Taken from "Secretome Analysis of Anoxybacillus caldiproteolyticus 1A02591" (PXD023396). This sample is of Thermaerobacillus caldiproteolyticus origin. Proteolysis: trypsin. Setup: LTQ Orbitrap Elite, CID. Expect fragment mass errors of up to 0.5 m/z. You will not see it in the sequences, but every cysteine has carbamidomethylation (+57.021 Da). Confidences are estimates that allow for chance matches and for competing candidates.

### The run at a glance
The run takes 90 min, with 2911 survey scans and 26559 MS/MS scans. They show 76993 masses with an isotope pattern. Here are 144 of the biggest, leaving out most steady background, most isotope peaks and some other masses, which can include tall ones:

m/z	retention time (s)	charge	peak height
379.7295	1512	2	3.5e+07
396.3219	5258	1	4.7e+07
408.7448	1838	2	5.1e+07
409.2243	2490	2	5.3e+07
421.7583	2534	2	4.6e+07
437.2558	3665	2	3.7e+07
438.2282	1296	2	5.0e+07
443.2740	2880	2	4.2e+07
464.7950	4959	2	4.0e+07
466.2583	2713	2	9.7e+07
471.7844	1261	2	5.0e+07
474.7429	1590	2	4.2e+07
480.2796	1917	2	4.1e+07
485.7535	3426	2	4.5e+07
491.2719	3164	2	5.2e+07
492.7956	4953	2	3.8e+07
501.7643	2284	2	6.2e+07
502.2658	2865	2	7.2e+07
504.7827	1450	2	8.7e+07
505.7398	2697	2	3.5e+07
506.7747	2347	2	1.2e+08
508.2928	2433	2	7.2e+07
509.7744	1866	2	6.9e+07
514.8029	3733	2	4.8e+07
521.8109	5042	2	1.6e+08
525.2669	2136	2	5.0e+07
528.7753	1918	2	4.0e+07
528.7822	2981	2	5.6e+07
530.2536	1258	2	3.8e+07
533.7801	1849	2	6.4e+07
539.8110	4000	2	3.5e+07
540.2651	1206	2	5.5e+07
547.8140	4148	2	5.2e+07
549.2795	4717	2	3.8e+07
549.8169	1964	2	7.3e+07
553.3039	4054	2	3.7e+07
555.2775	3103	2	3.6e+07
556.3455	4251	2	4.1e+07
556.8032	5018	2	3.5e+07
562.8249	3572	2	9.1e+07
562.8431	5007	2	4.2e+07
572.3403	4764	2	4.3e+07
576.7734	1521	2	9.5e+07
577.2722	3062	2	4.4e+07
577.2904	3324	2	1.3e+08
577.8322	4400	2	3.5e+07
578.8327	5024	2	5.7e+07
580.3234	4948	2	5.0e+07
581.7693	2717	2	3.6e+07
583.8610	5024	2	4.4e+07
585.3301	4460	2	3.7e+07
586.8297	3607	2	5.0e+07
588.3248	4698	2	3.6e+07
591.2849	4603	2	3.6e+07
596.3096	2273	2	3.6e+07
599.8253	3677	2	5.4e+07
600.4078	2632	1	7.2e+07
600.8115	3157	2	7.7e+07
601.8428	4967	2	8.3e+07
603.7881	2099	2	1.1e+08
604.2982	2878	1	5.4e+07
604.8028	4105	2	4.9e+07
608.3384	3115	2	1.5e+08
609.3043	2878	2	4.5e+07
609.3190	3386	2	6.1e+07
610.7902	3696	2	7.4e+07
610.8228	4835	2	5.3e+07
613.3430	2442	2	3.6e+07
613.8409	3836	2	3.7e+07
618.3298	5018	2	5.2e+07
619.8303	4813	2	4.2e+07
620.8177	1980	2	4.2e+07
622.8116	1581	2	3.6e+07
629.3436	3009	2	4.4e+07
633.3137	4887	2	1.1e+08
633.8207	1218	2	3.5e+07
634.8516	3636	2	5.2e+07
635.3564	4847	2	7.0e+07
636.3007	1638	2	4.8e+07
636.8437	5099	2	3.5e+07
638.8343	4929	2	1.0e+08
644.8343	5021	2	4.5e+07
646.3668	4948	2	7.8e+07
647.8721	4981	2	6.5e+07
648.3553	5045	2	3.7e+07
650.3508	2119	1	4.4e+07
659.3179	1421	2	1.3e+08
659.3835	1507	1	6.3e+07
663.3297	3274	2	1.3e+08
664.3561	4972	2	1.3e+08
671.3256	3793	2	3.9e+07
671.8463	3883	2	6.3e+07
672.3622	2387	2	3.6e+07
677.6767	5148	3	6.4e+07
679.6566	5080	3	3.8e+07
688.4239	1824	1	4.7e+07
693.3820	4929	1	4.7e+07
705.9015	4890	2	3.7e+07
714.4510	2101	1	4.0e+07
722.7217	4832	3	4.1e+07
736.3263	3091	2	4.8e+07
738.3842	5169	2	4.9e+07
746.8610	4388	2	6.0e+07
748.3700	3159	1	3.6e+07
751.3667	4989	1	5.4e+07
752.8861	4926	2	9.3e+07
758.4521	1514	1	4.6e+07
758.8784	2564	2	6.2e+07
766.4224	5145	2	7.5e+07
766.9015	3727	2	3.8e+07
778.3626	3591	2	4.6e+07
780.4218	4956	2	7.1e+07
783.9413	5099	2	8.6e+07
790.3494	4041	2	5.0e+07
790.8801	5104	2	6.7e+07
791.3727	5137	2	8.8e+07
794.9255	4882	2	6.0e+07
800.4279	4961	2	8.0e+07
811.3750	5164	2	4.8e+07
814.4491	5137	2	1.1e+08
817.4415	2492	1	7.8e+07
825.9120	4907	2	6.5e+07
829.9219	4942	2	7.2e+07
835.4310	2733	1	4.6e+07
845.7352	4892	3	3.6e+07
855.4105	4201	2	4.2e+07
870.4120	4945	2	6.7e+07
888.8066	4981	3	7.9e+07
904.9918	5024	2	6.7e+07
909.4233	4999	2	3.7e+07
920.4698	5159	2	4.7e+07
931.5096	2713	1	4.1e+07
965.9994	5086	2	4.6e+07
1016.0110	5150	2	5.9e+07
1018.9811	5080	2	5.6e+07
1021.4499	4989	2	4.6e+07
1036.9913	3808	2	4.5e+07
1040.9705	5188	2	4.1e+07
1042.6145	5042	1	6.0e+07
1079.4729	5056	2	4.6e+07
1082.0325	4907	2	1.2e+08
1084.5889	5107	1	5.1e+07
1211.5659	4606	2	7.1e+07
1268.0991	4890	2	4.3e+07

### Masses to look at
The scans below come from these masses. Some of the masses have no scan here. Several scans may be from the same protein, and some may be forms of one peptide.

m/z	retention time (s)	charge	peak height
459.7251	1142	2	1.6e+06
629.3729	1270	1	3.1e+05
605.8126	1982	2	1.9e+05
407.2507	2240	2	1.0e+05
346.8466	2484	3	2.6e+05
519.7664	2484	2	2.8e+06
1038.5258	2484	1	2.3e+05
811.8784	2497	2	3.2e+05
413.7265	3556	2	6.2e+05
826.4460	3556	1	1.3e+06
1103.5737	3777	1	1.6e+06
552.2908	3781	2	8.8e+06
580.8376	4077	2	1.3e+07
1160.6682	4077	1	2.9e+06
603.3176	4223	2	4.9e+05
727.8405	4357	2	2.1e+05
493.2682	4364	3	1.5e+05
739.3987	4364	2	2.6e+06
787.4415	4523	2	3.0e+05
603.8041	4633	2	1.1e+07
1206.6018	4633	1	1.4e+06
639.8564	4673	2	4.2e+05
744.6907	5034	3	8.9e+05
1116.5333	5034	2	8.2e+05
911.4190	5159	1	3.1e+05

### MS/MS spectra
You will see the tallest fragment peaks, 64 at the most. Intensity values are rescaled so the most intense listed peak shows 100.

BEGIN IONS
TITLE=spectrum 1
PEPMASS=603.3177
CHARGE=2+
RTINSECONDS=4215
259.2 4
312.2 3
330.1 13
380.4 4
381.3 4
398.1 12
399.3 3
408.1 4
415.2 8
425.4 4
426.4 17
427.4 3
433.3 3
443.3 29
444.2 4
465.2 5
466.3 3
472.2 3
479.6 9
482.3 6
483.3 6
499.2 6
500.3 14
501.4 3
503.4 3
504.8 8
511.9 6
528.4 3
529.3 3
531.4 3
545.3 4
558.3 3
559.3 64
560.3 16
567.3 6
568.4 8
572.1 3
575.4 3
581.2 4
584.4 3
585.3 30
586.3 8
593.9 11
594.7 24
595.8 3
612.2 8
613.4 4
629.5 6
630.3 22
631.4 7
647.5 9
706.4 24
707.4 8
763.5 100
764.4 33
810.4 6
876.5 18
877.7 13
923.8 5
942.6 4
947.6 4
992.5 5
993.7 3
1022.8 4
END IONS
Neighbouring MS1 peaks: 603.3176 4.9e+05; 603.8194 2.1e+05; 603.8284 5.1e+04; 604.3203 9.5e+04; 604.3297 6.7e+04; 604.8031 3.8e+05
Putative peptide: SGNALGFPTSVR
Confidence: 0.99
Protein: Histidinol-phosphate aminotransferase (hisC, A0A7V9Z6R4, Thermaerobacillus caldiproteolyticus)
Interpreted peaks:
m/z 259.2: b3
m/z 312.2: b4-18
m/z 330.1: b4
m/z 415.2: a5
m/z 443.3: b5
m/z 482.3: b6-18
m/z 500.3: b6
m/z 501.4: b6 isotope
m/z 531.4: y10^2+
m/z 559.3: y5
m/z 560.3: y5 isotope
m/z 630.3: b7-17
m/z 631.4: b7-17 isotope
m/z 706.4: y6
m/z 707.4: y6 isotope
m/z 763.5: y7
m/z 764.4: y7 isotope
m/z 876.5: y8
m/z 877.7: y8 isotope
m/z 947.6: y9

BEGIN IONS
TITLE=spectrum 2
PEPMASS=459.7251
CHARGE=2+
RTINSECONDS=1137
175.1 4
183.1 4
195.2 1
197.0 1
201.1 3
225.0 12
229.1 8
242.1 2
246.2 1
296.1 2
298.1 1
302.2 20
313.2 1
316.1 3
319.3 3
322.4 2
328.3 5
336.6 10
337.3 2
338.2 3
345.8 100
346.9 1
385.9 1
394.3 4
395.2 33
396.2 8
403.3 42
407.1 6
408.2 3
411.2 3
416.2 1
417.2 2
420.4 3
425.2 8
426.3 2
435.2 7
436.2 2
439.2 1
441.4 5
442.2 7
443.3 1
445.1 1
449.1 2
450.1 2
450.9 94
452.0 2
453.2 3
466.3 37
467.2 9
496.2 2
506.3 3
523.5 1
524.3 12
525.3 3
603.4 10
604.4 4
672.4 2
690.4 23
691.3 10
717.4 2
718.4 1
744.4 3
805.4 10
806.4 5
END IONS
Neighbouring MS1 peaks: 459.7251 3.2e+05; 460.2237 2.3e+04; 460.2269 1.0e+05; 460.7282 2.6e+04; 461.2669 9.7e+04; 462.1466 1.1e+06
Putative peptide: no peptide assigned

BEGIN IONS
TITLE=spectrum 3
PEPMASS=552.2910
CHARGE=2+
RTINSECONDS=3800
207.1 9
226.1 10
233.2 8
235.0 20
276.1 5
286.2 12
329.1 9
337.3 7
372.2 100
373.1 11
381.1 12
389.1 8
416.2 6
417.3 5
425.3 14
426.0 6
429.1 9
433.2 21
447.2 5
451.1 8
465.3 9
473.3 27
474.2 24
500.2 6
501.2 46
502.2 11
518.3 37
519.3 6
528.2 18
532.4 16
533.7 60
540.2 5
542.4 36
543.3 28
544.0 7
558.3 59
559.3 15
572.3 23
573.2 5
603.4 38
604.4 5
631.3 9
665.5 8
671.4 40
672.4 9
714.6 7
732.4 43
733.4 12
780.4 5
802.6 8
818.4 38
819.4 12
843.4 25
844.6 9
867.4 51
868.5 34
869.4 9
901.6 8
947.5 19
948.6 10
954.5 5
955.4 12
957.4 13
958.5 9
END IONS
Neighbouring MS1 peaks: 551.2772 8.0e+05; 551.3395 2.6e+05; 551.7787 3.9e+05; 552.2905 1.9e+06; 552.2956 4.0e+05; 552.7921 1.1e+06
Putative peptide: GVEFLGEPQK
Confidence: 0.99
Protein: Putative enzyme related to lactoylglutathione lyase (HNR31_001503, A0A7V9Z628, Thermaerobacillus caldiproteolyticus)
Interpreted peaks:
m/z 286.2: b3
m/z 372.2: y3
m/z 373.1: y3 isotope
m/z 416.2: b4-17
m/z 433.2: b4
m/z 501.2: y4
m/z 502.2: y4 isotope
m/z 528.2: b5-18
m/z 540.2: y5-18
m/z 558.3: y5
m/z 559.3: y5 isotope
m/z 603.4: b6
m/z 604.4: b6 isotope
m/z 671.4: y6
m/z 672.4: y6 isotope
m/z 732.4: b7
m/z 733.4: b7 isotope
m/z 818.4: y7
m/z 819.4: y7 isotope
m/z 947.5: y8
m/z 948.6: y8 isotope
m/z 957.4: b9
m/z 958.5: b9 isotope

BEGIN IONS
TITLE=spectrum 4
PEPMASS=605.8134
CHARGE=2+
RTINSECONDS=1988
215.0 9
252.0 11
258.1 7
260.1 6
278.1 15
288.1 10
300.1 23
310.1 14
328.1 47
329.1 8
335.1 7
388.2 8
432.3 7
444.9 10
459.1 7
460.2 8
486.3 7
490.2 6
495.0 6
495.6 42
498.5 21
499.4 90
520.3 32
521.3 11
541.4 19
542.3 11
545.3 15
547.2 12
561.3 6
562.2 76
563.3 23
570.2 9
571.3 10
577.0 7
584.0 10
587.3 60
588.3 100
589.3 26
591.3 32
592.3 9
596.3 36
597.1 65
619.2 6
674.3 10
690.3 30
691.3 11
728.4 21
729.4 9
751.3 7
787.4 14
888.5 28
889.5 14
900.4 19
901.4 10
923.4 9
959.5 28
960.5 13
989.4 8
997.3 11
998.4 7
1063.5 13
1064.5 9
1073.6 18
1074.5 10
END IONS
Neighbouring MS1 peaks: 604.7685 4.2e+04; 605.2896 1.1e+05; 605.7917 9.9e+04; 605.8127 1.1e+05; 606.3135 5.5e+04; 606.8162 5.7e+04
Putative peptide: HNATIEGAEIR
Confidence: 0.90
Protein: Histidinol-phosphate aminotransferase (hisC, A0A7V9Z6R4, Thermaerobacillus caldiproteolyticus)
Interpreted peaks:
m/z 252.0: b2
m/z 288.1: y2
m/z 444.9: y8^2+
m/z 520.3: b5-17
m/z 521.3: b5-17 isotope
m/z 545.3: y5
m/z 597.1: prec-18^2+
m/z 674.3: y6
m/z 787.4: y7
m/z 888.5: y8
m/z 889.5: y8 isotope
m/z 923.4: b9
m/z 959.5: y9
m/z 960.5: y9 isotope
m/z 1073.6: y10
m/z 1074.5: y10 isotope

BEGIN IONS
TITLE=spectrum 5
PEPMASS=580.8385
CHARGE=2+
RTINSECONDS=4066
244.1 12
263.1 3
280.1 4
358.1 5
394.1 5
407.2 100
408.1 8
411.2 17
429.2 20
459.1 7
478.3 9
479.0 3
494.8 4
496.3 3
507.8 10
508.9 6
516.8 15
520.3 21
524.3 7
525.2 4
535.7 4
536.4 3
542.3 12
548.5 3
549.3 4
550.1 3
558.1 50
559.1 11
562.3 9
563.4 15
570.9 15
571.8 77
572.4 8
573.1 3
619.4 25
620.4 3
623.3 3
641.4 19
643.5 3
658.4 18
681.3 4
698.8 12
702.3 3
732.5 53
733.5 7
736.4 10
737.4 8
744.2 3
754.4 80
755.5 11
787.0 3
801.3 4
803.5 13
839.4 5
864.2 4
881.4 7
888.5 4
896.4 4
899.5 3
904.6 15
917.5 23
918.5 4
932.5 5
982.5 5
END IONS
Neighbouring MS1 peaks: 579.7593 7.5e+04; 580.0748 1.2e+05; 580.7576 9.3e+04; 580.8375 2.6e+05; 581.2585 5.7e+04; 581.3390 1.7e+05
Putative peptide: GAQTALVIYPK
Confidence: 0.99
Protein: Putative enzyme related to lactoylglutathione lyase (HNR31_001503, A0A7V9Z628, Thermaerobacillus caldiproteolyticus)
Interpreted peaks:
m/z 244.1: y2
m/z 358.1: b4
m/z 407.2: y3
m/z 408.1: y3 isotope
m/z 411.2: b5-18
m/z 429.2: b5
m/z 516.8: y9^2+
m/z 520.3: y4
m/z 524.3: b6-18
m/z 542.3: b6
m/z 571.8: prec-18^2+
m/z 619.4: y5
m/z 620.4: y5 isotope
m/z 623.3: b7-18
m/z 641.4: b7
m/z 732.5: y6
m/z 733.5: y6 isotope
m/z 736.4: b8-18
m/z 754.4: b8
m/z 755.5: b8 isotope
m/z 803.5: y7
m/z 899.5: b9-18
m/z 904.6: y8
m/z 917.5: b9
m/z 918.5: b9 isotope

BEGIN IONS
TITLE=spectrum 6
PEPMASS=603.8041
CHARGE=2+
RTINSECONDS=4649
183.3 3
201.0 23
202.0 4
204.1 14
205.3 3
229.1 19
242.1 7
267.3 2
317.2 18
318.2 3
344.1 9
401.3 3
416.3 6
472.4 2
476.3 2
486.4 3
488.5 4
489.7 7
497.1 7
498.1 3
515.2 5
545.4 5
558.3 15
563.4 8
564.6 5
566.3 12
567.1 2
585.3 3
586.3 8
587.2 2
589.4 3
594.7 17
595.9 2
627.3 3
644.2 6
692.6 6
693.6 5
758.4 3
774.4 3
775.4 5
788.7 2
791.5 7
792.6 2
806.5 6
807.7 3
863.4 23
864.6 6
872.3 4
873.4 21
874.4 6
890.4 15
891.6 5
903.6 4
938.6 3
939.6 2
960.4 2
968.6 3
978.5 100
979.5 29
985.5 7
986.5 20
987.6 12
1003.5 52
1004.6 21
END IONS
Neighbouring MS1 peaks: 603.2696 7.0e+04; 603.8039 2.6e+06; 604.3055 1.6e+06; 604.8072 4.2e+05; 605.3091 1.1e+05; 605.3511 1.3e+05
Putative peptide: DIDGNEFVLKG
Confidence: 0.99
Protein: Putative enzyme related to lactoylglutathione lyase (HNR31_001503, A0A7V9Z628, Thermaerobacillus caldiproteolyticus)
Interpreted peaks:
m/z 201.0: a2
m/z 204.1: y2
m/z 229.1: b2
m/z 317.2: y3
m/z 344.1: b3
m/z 416.3: y4
m/z 489.7: y9^2+
m/z 497.1: b5-18
m/z 515.2: b5
m/z 563.4: y5
m/z 566.3: b10^2+
m/z 594.7: prec-18^2+
m/z 644.2: b6
m/z 791.5: b7
m/z 792.6: b7 isotope
m/z 806.5: y7
m/z 863.4: y8
m/z 864.6: y8 isotope
m/z 872.3: b8-18
m/z 873.4: b8-17
m/z 874.4: b8-17 isotope
m/z 890.4: b8
m/z 891.6: b8 isotope
m/z 960.4: y9-18
m/z 978.5: y9
m/z 979.5: y9 isotope
m/z 985.5: b9-18
m/z 986.5: b9-17
m/z 987.6: b9-17 isotope
m/z 1003.5: b9
m/z 1004.6: b9 isotope

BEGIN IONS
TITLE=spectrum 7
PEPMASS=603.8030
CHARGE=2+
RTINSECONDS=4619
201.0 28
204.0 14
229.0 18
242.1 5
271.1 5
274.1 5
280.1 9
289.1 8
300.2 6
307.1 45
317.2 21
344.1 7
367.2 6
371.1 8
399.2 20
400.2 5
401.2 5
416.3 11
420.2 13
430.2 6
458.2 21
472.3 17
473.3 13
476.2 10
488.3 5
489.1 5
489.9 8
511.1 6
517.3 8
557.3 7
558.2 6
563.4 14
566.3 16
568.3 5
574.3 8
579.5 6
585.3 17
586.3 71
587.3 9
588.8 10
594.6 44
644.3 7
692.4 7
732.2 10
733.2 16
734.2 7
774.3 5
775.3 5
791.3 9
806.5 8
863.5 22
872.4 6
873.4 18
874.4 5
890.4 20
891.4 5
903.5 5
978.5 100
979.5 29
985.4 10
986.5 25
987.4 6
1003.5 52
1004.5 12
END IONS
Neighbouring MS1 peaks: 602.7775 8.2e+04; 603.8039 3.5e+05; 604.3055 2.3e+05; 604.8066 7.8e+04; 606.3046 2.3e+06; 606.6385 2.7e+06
Same precursor as scan 6. The peaks in common include scan 6's y2, y3, y4, y5, y7, y8, y9 and y9^2+.
Putative peptide: DIDGNEFVLKG
Confidence: 0.99
Protein: Putative enzyme related to lactoylglutathione lyase (HNR31_001503, A0A7V9Z628, Thermaerobacillus caldiproteolyticus)
Interpreted peaks:
m/z 201.0: a2
m/z 204.0: y2
m/z 229.0: b2
m/z 300.2: y3-17
m/z 317.2: y3
m/z 344.1: b3
m/z 399.2: y4-17
m/z 400.2: y4-17 isotope
m/z 401.2: b4
m/z 416.3: y4
m/z 489.9: y9^2+
m/z 563.4: y5
m/z 566.3: b10^2+
m/z 594.6: prec-18^2+
m/z 644.3: b6
m/z 692.4: y6
m/z 774.3: b7-17
m/z 791.3: b7
m/z 806.5: y7
m/z 863.5: y8
m/z 872.4: b8-18
m/z 873.4: b8-17
m/z 874.4: b8-17 isotope
m/z 890.4: b8
m/z 891.4: b8 isotope
m/z 978.5: y9
m/z 979.5: y9 isotope
m/z 985.4: b9-18
m/z 986.5: b9-17
m/z 987.4: b9-17 isotope
m/z 1003.5: b9
m/z 1004.5: b9 isotope

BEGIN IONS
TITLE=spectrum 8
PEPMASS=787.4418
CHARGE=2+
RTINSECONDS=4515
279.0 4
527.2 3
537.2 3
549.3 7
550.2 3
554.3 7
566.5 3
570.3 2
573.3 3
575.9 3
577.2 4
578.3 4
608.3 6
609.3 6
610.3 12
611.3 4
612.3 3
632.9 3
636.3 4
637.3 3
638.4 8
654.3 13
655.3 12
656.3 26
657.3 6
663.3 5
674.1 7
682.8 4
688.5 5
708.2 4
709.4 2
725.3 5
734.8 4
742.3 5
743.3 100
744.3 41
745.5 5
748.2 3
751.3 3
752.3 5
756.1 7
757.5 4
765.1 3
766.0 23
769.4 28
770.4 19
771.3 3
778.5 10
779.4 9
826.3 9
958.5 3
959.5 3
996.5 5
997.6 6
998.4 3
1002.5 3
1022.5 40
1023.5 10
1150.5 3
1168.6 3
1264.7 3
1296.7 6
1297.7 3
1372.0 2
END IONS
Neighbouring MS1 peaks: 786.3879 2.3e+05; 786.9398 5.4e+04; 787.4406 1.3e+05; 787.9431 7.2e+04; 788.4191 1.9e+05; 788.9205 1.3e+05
Putative peptide: not identified

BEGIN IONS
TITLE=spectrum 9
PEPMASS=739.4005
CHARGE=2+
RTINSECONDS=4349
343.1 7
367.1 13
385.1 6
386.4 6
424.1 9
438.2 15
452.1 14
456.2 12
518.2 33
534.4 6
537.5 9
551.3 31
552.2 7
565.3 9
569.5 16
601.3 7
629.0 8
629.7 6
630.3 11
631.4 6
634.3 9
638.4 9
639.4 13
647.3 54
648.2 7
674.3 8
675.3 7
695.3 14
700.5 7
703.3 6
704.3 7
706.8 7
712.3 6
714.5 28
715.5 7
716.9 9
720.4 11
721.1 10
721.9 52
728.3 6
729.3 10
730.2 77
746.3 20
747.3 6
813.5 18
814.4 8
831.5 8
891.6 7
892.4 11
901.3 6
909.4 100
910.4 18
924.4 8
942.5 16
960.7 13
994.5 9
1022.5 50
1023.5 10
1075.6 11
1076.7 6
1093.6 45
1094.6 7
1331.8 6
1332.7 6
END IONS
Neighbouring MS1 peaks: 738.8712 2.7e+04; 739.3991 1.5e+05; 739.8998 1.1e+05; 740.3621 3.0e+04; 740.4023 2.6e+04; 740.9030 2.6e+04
Putative peptide: IATVAIYVEDQQK
Confidence: 0.99
Protein: Putative enzyme related to lactoylglutathione lyase (HNR31_001503, A0A7V9Z628, Thermaerobacillus caldiproteolyticus)
Interpreted peaks:
m/z 367.1: b4-18
m/z 438.2: b5-18
m/z 456.2: b5
m/z 518.2: y4
m/z 551.3: b6-18
m/z 552.2: b6-18 isotope
m/z 630.3: y5-17
m/z 631.4: y5-17 isotope
m/z 638.4: y11-18^2+
m/z 647.3: y5
m/z 648.2: y5 isotope
m/z 728.3: y6-18
m/z 729.3: y6-17
m/z 730.2: prec-18^2+
m/z 746.3: y6
m/z 747.3: y6 isotope
m/z 813.5: b8-18
m/z 814.4: b8-18 isotope
m/z 831.5: b8
m/z 892.4: y7-17
m/z 909.4: y7
m/z 910.4: y7 isotope
m/z 942.5: b9-18
m/z 1022.5: y8
m/z 1023.5: y8 isotope
m/z 1075.6: b10
m/z 1076.7: b10 isotope
m/z 1093.6: y9
m/z 1094.6: y9 isotope
m/z 1331.8: b12
m/z 1332.7: b12 isotope

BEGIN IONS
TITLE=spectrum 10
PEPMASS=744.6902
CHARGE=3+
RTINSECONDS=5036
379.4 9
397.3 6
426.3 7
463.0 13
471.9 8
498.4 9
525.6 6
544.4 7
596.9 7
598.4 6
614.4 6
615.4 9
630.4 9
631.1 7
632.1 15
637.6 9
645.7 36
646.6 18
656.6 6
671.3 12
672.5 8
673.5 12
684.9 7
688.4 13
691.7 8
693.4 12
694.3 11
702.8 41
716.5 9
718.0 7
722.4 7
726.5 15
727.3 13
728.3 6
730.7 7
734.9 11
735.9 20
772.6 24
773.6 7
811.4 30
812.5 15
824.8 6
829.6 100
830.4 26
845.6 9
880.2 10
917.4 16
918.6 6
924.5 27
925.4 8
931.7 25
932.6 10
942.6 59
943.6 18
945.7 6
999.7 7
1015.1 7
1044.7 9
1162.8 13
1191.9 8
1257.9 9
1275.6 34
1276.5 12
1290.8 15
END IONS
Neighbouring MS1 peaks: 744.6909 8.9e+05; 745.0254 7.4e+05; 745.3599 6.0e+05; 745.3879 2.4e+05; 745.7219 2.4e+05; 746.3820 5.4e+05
Putative peptide: KPSIVFECDDVLGTYETMK
Confidence: 0.99
Protein: Putative enzyme related to lactoylglutathione lyase (HNR31_001503, A0A7V9Z628, Thermaerobacillus caldiproteolyticus)
Interpreted peaks:
m/z 379.4: y3
m/z 426.3: b4
m/z 471.9: y8^2+
m/z 525.6: b5
m/z 645.7: b11^2+
m/z 702.8: b12^2+
m/z 716.5: y12^2+
m/z 829.6: y7
m/z 830.4: y7 isotope
m/z 845.6: y14-18^2+
m/z 942.6: y8
m/z 1290.8: b11

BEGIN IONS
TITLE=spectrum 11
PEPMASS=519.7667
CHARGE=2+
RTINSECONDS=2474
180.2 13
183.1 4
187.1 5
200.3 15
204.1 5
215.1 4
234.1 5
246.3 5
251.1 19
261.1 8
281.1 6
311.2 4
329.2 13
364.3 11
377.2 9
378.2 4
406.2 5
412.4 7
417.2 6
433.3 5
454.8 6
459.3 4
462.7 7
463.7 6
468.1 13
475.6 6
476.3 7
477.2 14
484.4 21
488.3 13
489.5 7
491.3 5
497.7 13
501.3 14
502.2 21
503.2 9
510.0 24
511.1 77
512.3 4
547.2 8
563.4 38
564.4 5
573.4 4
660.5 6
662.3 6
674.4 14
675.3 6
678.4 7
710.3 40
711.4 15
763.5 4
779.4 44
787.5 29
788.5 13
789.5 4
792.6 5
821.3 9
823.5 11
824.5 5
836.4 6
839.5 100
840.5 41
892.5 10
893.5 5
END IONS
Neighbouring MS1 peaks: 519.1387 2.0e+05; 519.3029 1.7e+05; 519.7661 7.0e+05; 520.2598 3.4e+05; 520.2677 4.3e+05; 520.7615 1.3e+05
Putative peptide: AKEFWTEK
Confidence: 0.99
Protein: Putative enzyme related to lactoylglutathione lyase (HNR31_001503, A0A7V9Z628, Thermaerobacillus caldiproteolyticus)
Interpreted peaks:
m/z 183.1: b2-17
m/z 200.3: b2
m/z 311.2: b3-18
m/z 329.2: b3
m/z 377.2: y3
m/z 459.3: b4-17
m/z 476.3: b4
m/z 484.4: y7^2+
m/z 511.1: prec-18^2+
m/z 563.4: y4
m/z 564.4: y4 isotope
m/z 662.3: b5
m/z 710.3: y5
m/z 711.4: y5 isotope
m/z 763.5: b6
m/z 821.3: y6-18
m/z 839.5: y6
m/z 840.5: y6 isotope
m/z 892.5: b7
m/z 893.5: b7 isotope

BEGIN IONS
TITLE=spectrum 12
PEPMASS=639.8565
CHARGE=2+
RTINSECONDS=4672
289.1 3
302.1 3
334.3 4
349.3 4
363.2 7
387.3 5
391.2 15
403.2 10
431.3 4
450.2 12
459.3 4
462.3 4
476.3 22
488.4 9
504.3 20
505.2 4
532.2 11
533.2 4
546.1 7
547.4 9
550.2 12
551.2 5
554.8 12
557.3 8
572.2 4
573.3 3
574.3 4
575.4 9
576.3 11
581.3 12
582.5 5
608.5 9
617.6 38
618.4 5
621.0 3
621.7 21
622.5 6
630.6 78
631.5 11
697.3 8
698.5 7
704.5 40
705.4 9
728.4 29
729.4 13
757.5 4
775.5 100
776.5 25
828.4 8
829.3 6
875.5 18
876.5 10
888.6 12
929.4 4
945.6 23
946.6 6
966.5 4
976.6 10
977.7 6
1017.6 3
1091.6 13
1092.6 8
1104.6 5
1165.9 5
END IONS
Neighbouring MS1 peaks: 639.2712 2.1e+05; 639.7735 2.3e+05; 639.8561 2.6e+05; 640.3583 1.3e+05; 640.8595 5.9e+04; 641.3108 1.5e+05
Putative peptide: IGYGIASETLVR
Confidence: 0.99
Protein: Histidinol-phosphate aminotransferase (hisC, A0A7V9Z6R4, Thermaerobacillus caldiproteolyticus)
Interpreted peaks:
m/z 334.3: b3
m/z 363.2: a4
m/z 387.3: y3
m/z 391.2: b4
m/z 476.3: a5
m/z 488.4: y4
m/z 504.3: b5
m/z 505.2: b5 isotope
m/z 547.4: a6
m/z 554.8: y10^2+
m/z 557.3: b6-18
m/z 575.4: b6
m/z 617.6: y5
m/z 618.4: y5 isotope
m/z 630.6: prec-18^2+
m/z 704.5: y6
m/z 705.4: y6 isotope
m/z 757.5: y7-18
m/z 775.5: y7
m/z 776.5: y7 isotope
m/z 888.6: y8
m/z 945.6: y9
m/z 946.6: y9 isotope
m/z 1091.6: y10-17
m/z 1092.6: y10-17 isotope
m/z 1104.6: b11

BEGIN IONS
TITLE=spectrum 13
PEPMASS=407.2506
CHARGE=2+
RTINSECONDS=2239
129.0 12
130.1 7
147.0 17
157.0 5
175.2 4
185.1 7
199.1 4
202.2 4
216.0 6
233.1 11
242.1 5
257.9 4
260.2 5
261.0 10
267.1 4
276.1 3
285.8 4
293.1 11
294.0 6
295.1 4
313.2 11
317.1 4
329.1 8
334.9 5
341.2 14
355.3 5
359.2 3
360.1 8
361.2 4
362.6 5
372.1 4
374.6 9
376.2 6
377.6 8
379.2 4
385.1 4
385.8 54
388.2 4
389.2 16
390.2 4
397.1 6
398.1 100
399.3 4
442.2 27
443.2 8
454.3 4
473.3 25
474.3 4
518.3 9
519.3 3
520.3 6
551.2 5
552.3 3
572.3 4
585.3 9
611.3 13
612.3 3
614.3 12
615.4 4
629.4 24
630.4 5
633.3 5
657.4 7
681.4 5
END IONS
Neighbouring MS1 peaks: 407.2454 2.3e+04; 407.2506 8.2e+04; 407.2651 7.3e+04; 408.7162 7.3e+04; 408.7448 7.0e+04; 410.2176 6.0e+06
Putative peptide: IAGVIANR
Confidence: 0.80
Protein: Cobyrinate a,c-diamide synthase (cbiA, A0A7V9Z8A4, Thermaerobacillus caldiproteolyticus), if the peptide is right
Interpreted peaks:
m/z 175.2: y1
m/z 185.1: b2
m/z 242.1: b3
m/z 313.2: a4
m/z 341.2: b4
m/z 360.1: y3
m/z 398.1: prec-18^2+
m/z 454.3: b5
m/z 473.3: y4
m/z 474.3: y4 isotope
m/z 572.3: y5
m/z 611.3: y6-18 or a7
m/z 629.4: y6
m/z 630.4: y6 isotope

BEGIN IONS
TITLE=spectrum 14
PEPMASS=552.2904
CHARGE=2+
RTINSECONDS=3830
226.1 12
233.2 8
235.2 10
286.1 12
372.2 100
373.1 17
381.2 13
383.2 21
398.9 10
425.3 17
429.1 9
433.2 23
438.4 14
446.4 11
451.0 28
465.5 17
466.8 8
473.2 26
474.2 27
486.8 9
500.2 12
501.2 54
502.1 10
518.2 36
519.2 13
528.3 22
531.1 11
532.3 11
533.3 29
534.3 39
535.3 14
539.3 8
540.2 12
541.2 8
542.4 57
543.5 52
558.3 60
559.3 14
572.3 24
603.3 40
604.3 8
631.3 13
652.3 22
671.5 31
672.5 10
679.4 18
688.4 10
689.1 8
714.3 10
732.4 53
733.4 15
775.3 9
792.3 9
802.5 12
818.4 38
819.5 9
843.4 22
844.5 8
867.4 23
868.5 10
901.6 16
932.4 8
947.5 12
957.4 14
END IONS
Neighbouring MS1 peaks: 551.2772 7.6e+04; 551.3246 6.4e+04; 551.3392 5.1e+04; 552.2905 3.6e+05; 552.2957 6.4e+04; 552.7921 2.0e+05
Same precursor as scan 3. Recurring here: scan 3's b7, b9, y3, y4, y5, y6, y7 and y8.
Putative peptide: GVEFLGEPQK
Confidence: 0.99
Protein: Putative enzyme related to lactoylglutathione lyase (HNR31_001503, A0A7V9Z628, Thermaerobacillus caldiproteolyticus)
Interpreted peaks:
m/z 286.1: b3
m/z 372.2: y3
m/z 373.1: y3 isotope
m/z 433.2: b4
m/z 474.2: y8^2+
m/z 501.2: y4
m/z 502.1: y4 isotope
m/z 528.3: b5-18
m/z 558.3: y5
m/z 559.3: y5 isotope
m/z 603.3: b6
m/z 604.3: b6 isotope
m/z 671.5: y6
m/z 672.5: y6 isotope
m/z 714.3: b7-18
m/z 732.4: b7
m/z 733.4: b7 isotope
m/z 818.4: y7
m/z 819.5: y7 isotope
m/z 947.5: y8
m/z 957.4: b9

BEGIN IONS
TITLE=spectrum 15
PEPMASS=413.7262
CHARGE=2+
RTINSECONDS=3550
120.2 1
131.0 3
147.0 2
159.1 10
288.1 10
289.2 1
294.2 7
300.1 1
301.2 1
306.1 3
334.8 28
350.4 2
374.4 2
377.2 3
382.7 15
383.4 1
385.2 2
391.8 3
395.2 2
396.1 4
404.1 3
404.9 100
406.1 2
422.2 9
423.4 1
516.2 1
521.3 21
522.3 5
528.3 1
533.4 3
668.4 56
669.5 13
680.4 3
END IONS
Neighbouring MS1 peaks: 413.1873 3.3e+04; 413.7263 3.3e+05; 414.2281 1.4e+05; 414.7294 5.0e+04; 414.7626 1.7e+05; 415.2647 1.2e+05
Putative peptide: GTFVQFK
Confidence: 0.99
Protein: Putative enzyme related to lactoylglutathione lyase (HNR31_001503, A0A7V9Z628, Thermaerobacillus caldiproteolyticus)
Interpreted peaks:
m/z 131.0: a2
m/z 159.1: b2
m/z 288.1: b3-18
m/z 294.2: y2
m/z 306.1: b3
m/z 334.8: y5^2+
m/z 377.2: a4
m/z 385.2: y6^2+
m/z 404.1: y3-18
m/z 404.9: prec-18^2+
m/z 422.2: y3
m/z 423.4: y3 isotope
m/z 521.3: y4
m/z 522.3: y4 isotope
m/z 533.4: b5
m/z 668.4: y5
m/z 669.5: y5 isotope
m/z 680.4: b6

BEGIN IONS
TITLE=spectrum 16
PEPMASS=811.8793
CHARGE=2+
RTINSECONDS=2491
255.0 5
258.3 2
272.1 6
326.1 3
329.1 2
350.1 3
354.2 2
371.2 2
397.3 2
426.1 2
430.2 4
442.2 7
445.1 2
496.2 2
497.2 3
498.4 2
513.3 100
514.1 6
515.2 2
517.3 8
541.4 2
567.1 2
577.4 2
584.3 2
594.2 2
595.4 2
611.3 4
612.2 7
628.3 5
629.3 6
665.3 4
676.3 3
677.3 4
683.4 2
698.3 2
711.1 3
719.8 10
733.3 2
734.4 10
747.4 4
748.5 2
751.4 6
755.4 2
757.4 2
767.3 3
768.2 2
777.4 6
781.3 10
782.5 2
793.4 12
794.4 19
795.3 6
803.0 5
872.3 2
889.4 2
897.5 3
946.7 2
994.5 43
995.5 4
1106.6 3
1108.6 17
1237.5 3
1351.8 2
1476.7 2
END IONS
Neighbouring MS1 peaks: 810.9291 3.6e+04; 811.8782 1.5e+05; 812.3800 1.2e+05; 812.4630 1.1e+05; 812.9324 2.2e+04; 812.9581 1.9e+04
Putative peptide: LASNENPYGCSPSVK
Confidence: 0.99
Protein: Histidinol-phosphate aminotransferase (hisC, A0A7V9Z6R4, Thermaerobacillus caldiproteolyticus)
Interpreted peaks:
m/z 272.1: b3
m/z 430.2: y4
m/z 497.2: b5-18
m/z 515.2: b5
m/z 517.3: y5
m/z 611.3: b6-18
m/z 612.2: b6-17
m/z 629.3: b6
m/z 676.3: y12^2+
m/z 677.3: y6
m/z 698.3: a7
m/z 719.8: y13^2+
m/z 734.4: y7
m/z 803.0: prec-18^2+
m/z 889.4: b8
m/z 897.5: y8
m/z 994.5: y9
m/z 995.5: y9 isotope
m/z 1106.6: b10
m/z 1108.6: y10
m/z 1237.5: y11
m/z 1476.7: b14

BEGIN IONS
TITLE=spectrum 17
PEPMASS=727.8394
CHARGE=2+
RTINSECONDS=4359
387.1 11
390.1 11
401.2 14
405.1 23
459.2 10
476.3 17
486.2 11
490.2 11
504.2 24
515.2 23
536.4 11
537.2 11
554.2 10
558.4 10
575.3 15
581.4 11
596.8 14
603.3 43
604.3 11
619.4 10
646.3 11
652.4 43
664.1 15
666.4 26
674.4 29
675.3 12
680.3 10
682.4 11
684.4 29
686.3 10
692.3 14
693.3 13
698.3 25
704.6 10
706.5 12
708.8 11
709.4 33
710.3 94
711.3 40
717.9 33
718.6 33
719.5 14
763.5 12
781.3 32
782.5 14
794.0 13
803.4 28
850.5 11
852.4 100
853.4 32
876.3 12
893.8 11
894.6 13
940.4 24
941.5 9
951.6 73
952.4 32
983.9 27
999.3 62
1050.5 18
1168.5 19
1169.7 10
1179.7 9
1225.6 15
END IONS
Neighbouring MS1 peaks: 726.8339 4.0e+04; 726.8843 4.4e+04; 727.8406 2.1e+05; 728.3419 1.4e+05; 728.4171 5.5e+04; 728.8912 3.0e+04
Putative peptide: AGFEVVAEHPMGPN
Confidence: 0.99
Protein: Putative enzyme related to lactoylglutathione lyase (HNR31_001503, A0A7V9Z628, Thermaerobacillus caldiproteolyticus)
Interpreted peaks:
m/z 405.1: b4
m/z 476.3: a5 or y9^2+
m/z 486.2: b5-18
m/z 504.2: b5
m/z 515.2: y5
m/z 575.3: a6
m/z 603.3: b6
m/z 604.3: b6 isotope
m/z 652.4: y6
m/z 674.4: b7
m/z 675.3: b7 isotope
m/z 692.3: y13^2+
m/z 718.6: prec-18^2+
m/z 781.3: y7
m/z 782.5: y7 isotope
m/z 803.4: b8
m/z 852.4: y8
m/z 853.4: y8 isotope
m/z 940.4: b9
m/z 941.5: b9 isotope
m/z 951.6: y9
m/z 1050.5: y10
m/z 1168.5: b11
m/z 1169.7: b11 isotope
m/z 1179.7: y11
m/z 1225.6: b12

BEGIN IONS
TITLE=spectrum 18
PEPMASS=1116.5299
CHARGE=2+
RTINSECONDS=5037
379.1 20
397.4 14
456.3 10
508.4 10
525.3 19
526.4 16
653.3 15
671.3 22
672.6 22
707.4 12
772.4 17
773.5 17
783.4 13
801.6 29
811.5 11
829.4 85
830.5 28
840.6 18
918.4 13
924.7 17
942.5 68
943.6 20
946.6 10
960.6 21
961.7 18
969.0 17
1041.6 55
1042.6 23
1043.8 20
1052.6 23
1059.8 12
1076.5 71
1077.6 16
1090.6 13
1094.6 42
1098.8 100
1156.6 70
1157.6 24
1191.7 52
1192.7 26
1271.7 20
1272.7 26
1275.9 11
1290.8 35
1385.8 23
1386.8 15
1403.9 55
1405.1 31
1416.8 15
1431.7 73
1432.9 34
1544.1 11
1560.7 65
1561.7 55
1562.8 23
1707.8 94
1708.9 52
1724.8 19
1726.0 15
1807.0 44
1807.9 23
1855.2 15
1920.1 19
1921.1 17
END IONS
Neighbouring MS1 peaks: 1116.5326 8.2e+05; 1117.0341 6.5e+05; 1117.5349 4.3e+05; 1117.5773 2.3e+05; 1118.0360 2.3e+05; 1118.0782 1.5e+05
The same neutral mass as scan 10, at another charge and at about the same time. Recurring here: that scan's b5, b11, y7 and y8.
Putative peptide: KPSIVFECDDVLGTYETMK
Confidence: 0.99
Protein: Putative enzyme related to lactoylglutathione lyase (HNR31_001503, A0A7V9Z628, Thermaerobacillus caldiproteolyticus)
Interpreted peaks:
m/z 508.4: b5-17
m/z 525.3: b5
m/z 653.3: y5-18
m/z 671.3: y5
m/z 672.6: b6
m/z 707.4: y12-18^2+
m/z 772.4: y6
m/z 783.4: b7-18
m/z 801.6: b7
m/z 811.5: y7-18
m/z 829.4: y7
m/z 830.5: y7 isotope
m/z 942.5: y8
m/z 943.6: y8 isotope
m/z 960.6: y16^2+
m/z 1041.6: y9
m/z 1042.6: y9 isotope
m/z 1052.6: y18^2+
m/z 1076.5: b9
m/z 1077.6: b9 isotope
m/z 1156.6: y10
m/z 1157.6: y10 isotope
m/z 1191.7: b10
m/z 1192.7: b10 isotope
m/z 1271.7: y11
m/z 1272.7: b11-18
m/z 1290.8: b11
m/z 1403.9: b12
m/z 1405.1: b12 isotope
m/z 1431.7: y12
m/z 1560.7: y13
m/z 1561.7: y13 isotope
m/z 1707.8: y14
m/z 1708.9: y14 isotope
m/z 1724.8: b15
m/z 1726.0: b15 isotope
m/z 1807.0: y15
m/z 1807.9: y15 isotope
m/z 1920.1: y16
m/z 1921.1: y16 isotope

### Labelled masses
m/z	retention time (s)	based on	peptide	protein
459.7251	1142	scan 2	unknown	-
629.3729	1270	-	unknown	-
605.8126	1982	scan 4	HNATIEGAEIR	hisC
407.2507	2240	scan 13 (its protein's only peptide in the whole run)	IAGVIANR (uncertain)	cbiA, if the peptide is right (rests on one peptide)
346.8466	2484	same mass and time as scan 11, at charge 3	AKEFWTEK	Putative enzyme related to lactoylglutathione lyase (A0A7V9Z628)
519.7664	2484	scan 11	AKEFWTEK	Putative enzyme related to lactoylglutathione lyase (A0A7V9Z628)
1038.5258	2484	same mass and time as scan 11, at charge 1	AKEFWTEK	Putative enzyme related to lactoylglutathione lyase (A0A7V9Z628)
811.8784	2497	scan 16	LASNENPYGCSPSVK	hisC
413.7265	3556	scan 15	GTFVQFK	Putative enzyme related to lactoylglutathione lyase (A0A7V9Z628)
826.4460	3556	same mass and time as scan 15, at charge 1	GTFVQFK	Putative enzyme related to lactoylglutathione lyase (A0A7V9Z628)
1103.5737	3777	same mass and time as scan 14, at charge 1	GVEFLGEPQK	Putative enzyme related to lactoylglutathione lyase (A0A7V9Z628)
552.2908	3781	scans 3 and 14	GVEFLGEPQK	Putative enzyme related to lactoylglutathione lyase (A0A7V9Z628)
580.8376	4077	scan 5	GAQTALVIYPK	Putative enzyme related to lactoylglutathione lyase (A0A7V9Z628)
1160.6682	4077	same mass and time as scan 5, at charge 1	GAQTALVIYPK	Putative enzyme related to lactoylglutathione lyase (A0A7V9Z628)
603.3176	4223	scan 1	SGNALGFPTSVR	hisC
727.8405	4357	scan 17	AGFEVVAEHPMGPN	Putative enzyme related to lactoylglutathione lyase (A0A7V9Z628)
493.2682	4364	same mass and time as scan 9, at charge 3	IATVAIYVEDQQK	Putative enzyme related to lactoylglutathione lyase (A0A7V9Z628)
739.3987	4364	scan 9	IATVAIYVEDQQK	Putative enzyme related to lactoylglutathione lyase (A0A7V9Z628)
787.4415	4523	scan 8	unknown	-
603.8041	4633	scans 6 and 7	DIDGNEFVLKG	Putative enzyme related to lactoylglutathione lyase (A0A7V9Z628)
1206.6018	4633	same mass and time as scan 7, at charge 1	DIDGNEFVLKG	Putative enzyme related to lactoylglutathione lyase (A0A7V9Z628)
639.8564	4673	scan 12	IGYGIASETLVR	hisC
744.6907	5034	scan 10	KPSIVFECDDVLGTYETMK	Putative enzyme related to lactoylglutathione lyase (A0A7V9Z628)
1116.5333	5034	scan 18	KPSIVFECDDVLGTYETMK	Putative enzyme related to lactoylglutathione lyase (A0A7V9Z628)
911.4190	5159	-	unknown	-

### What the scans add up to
- Scans 1, 4, 12 and 16: 4 peptides of Histidinol-phosphate aminotransferase (hisC, A0A7V9Z6R4, Thermaerobacillus caldiproteolyticus). These scans cover residues 34-48, 120-130, 231-242 and 328-339 of its 365 residues.
- Scans 3, 5, 6, 7, 9, 10, 11, 14, 15, 17 and 18: 8 peptides of Putative enzyme related to lactoylglutathione lyase (HNR31_001503, A0A7V9Z628, Thermaerobacillus caldiproteolyticus). These scans cover residues 5-39, 49-59, 69-87, 90-99 and 103-120 of its 120 residues.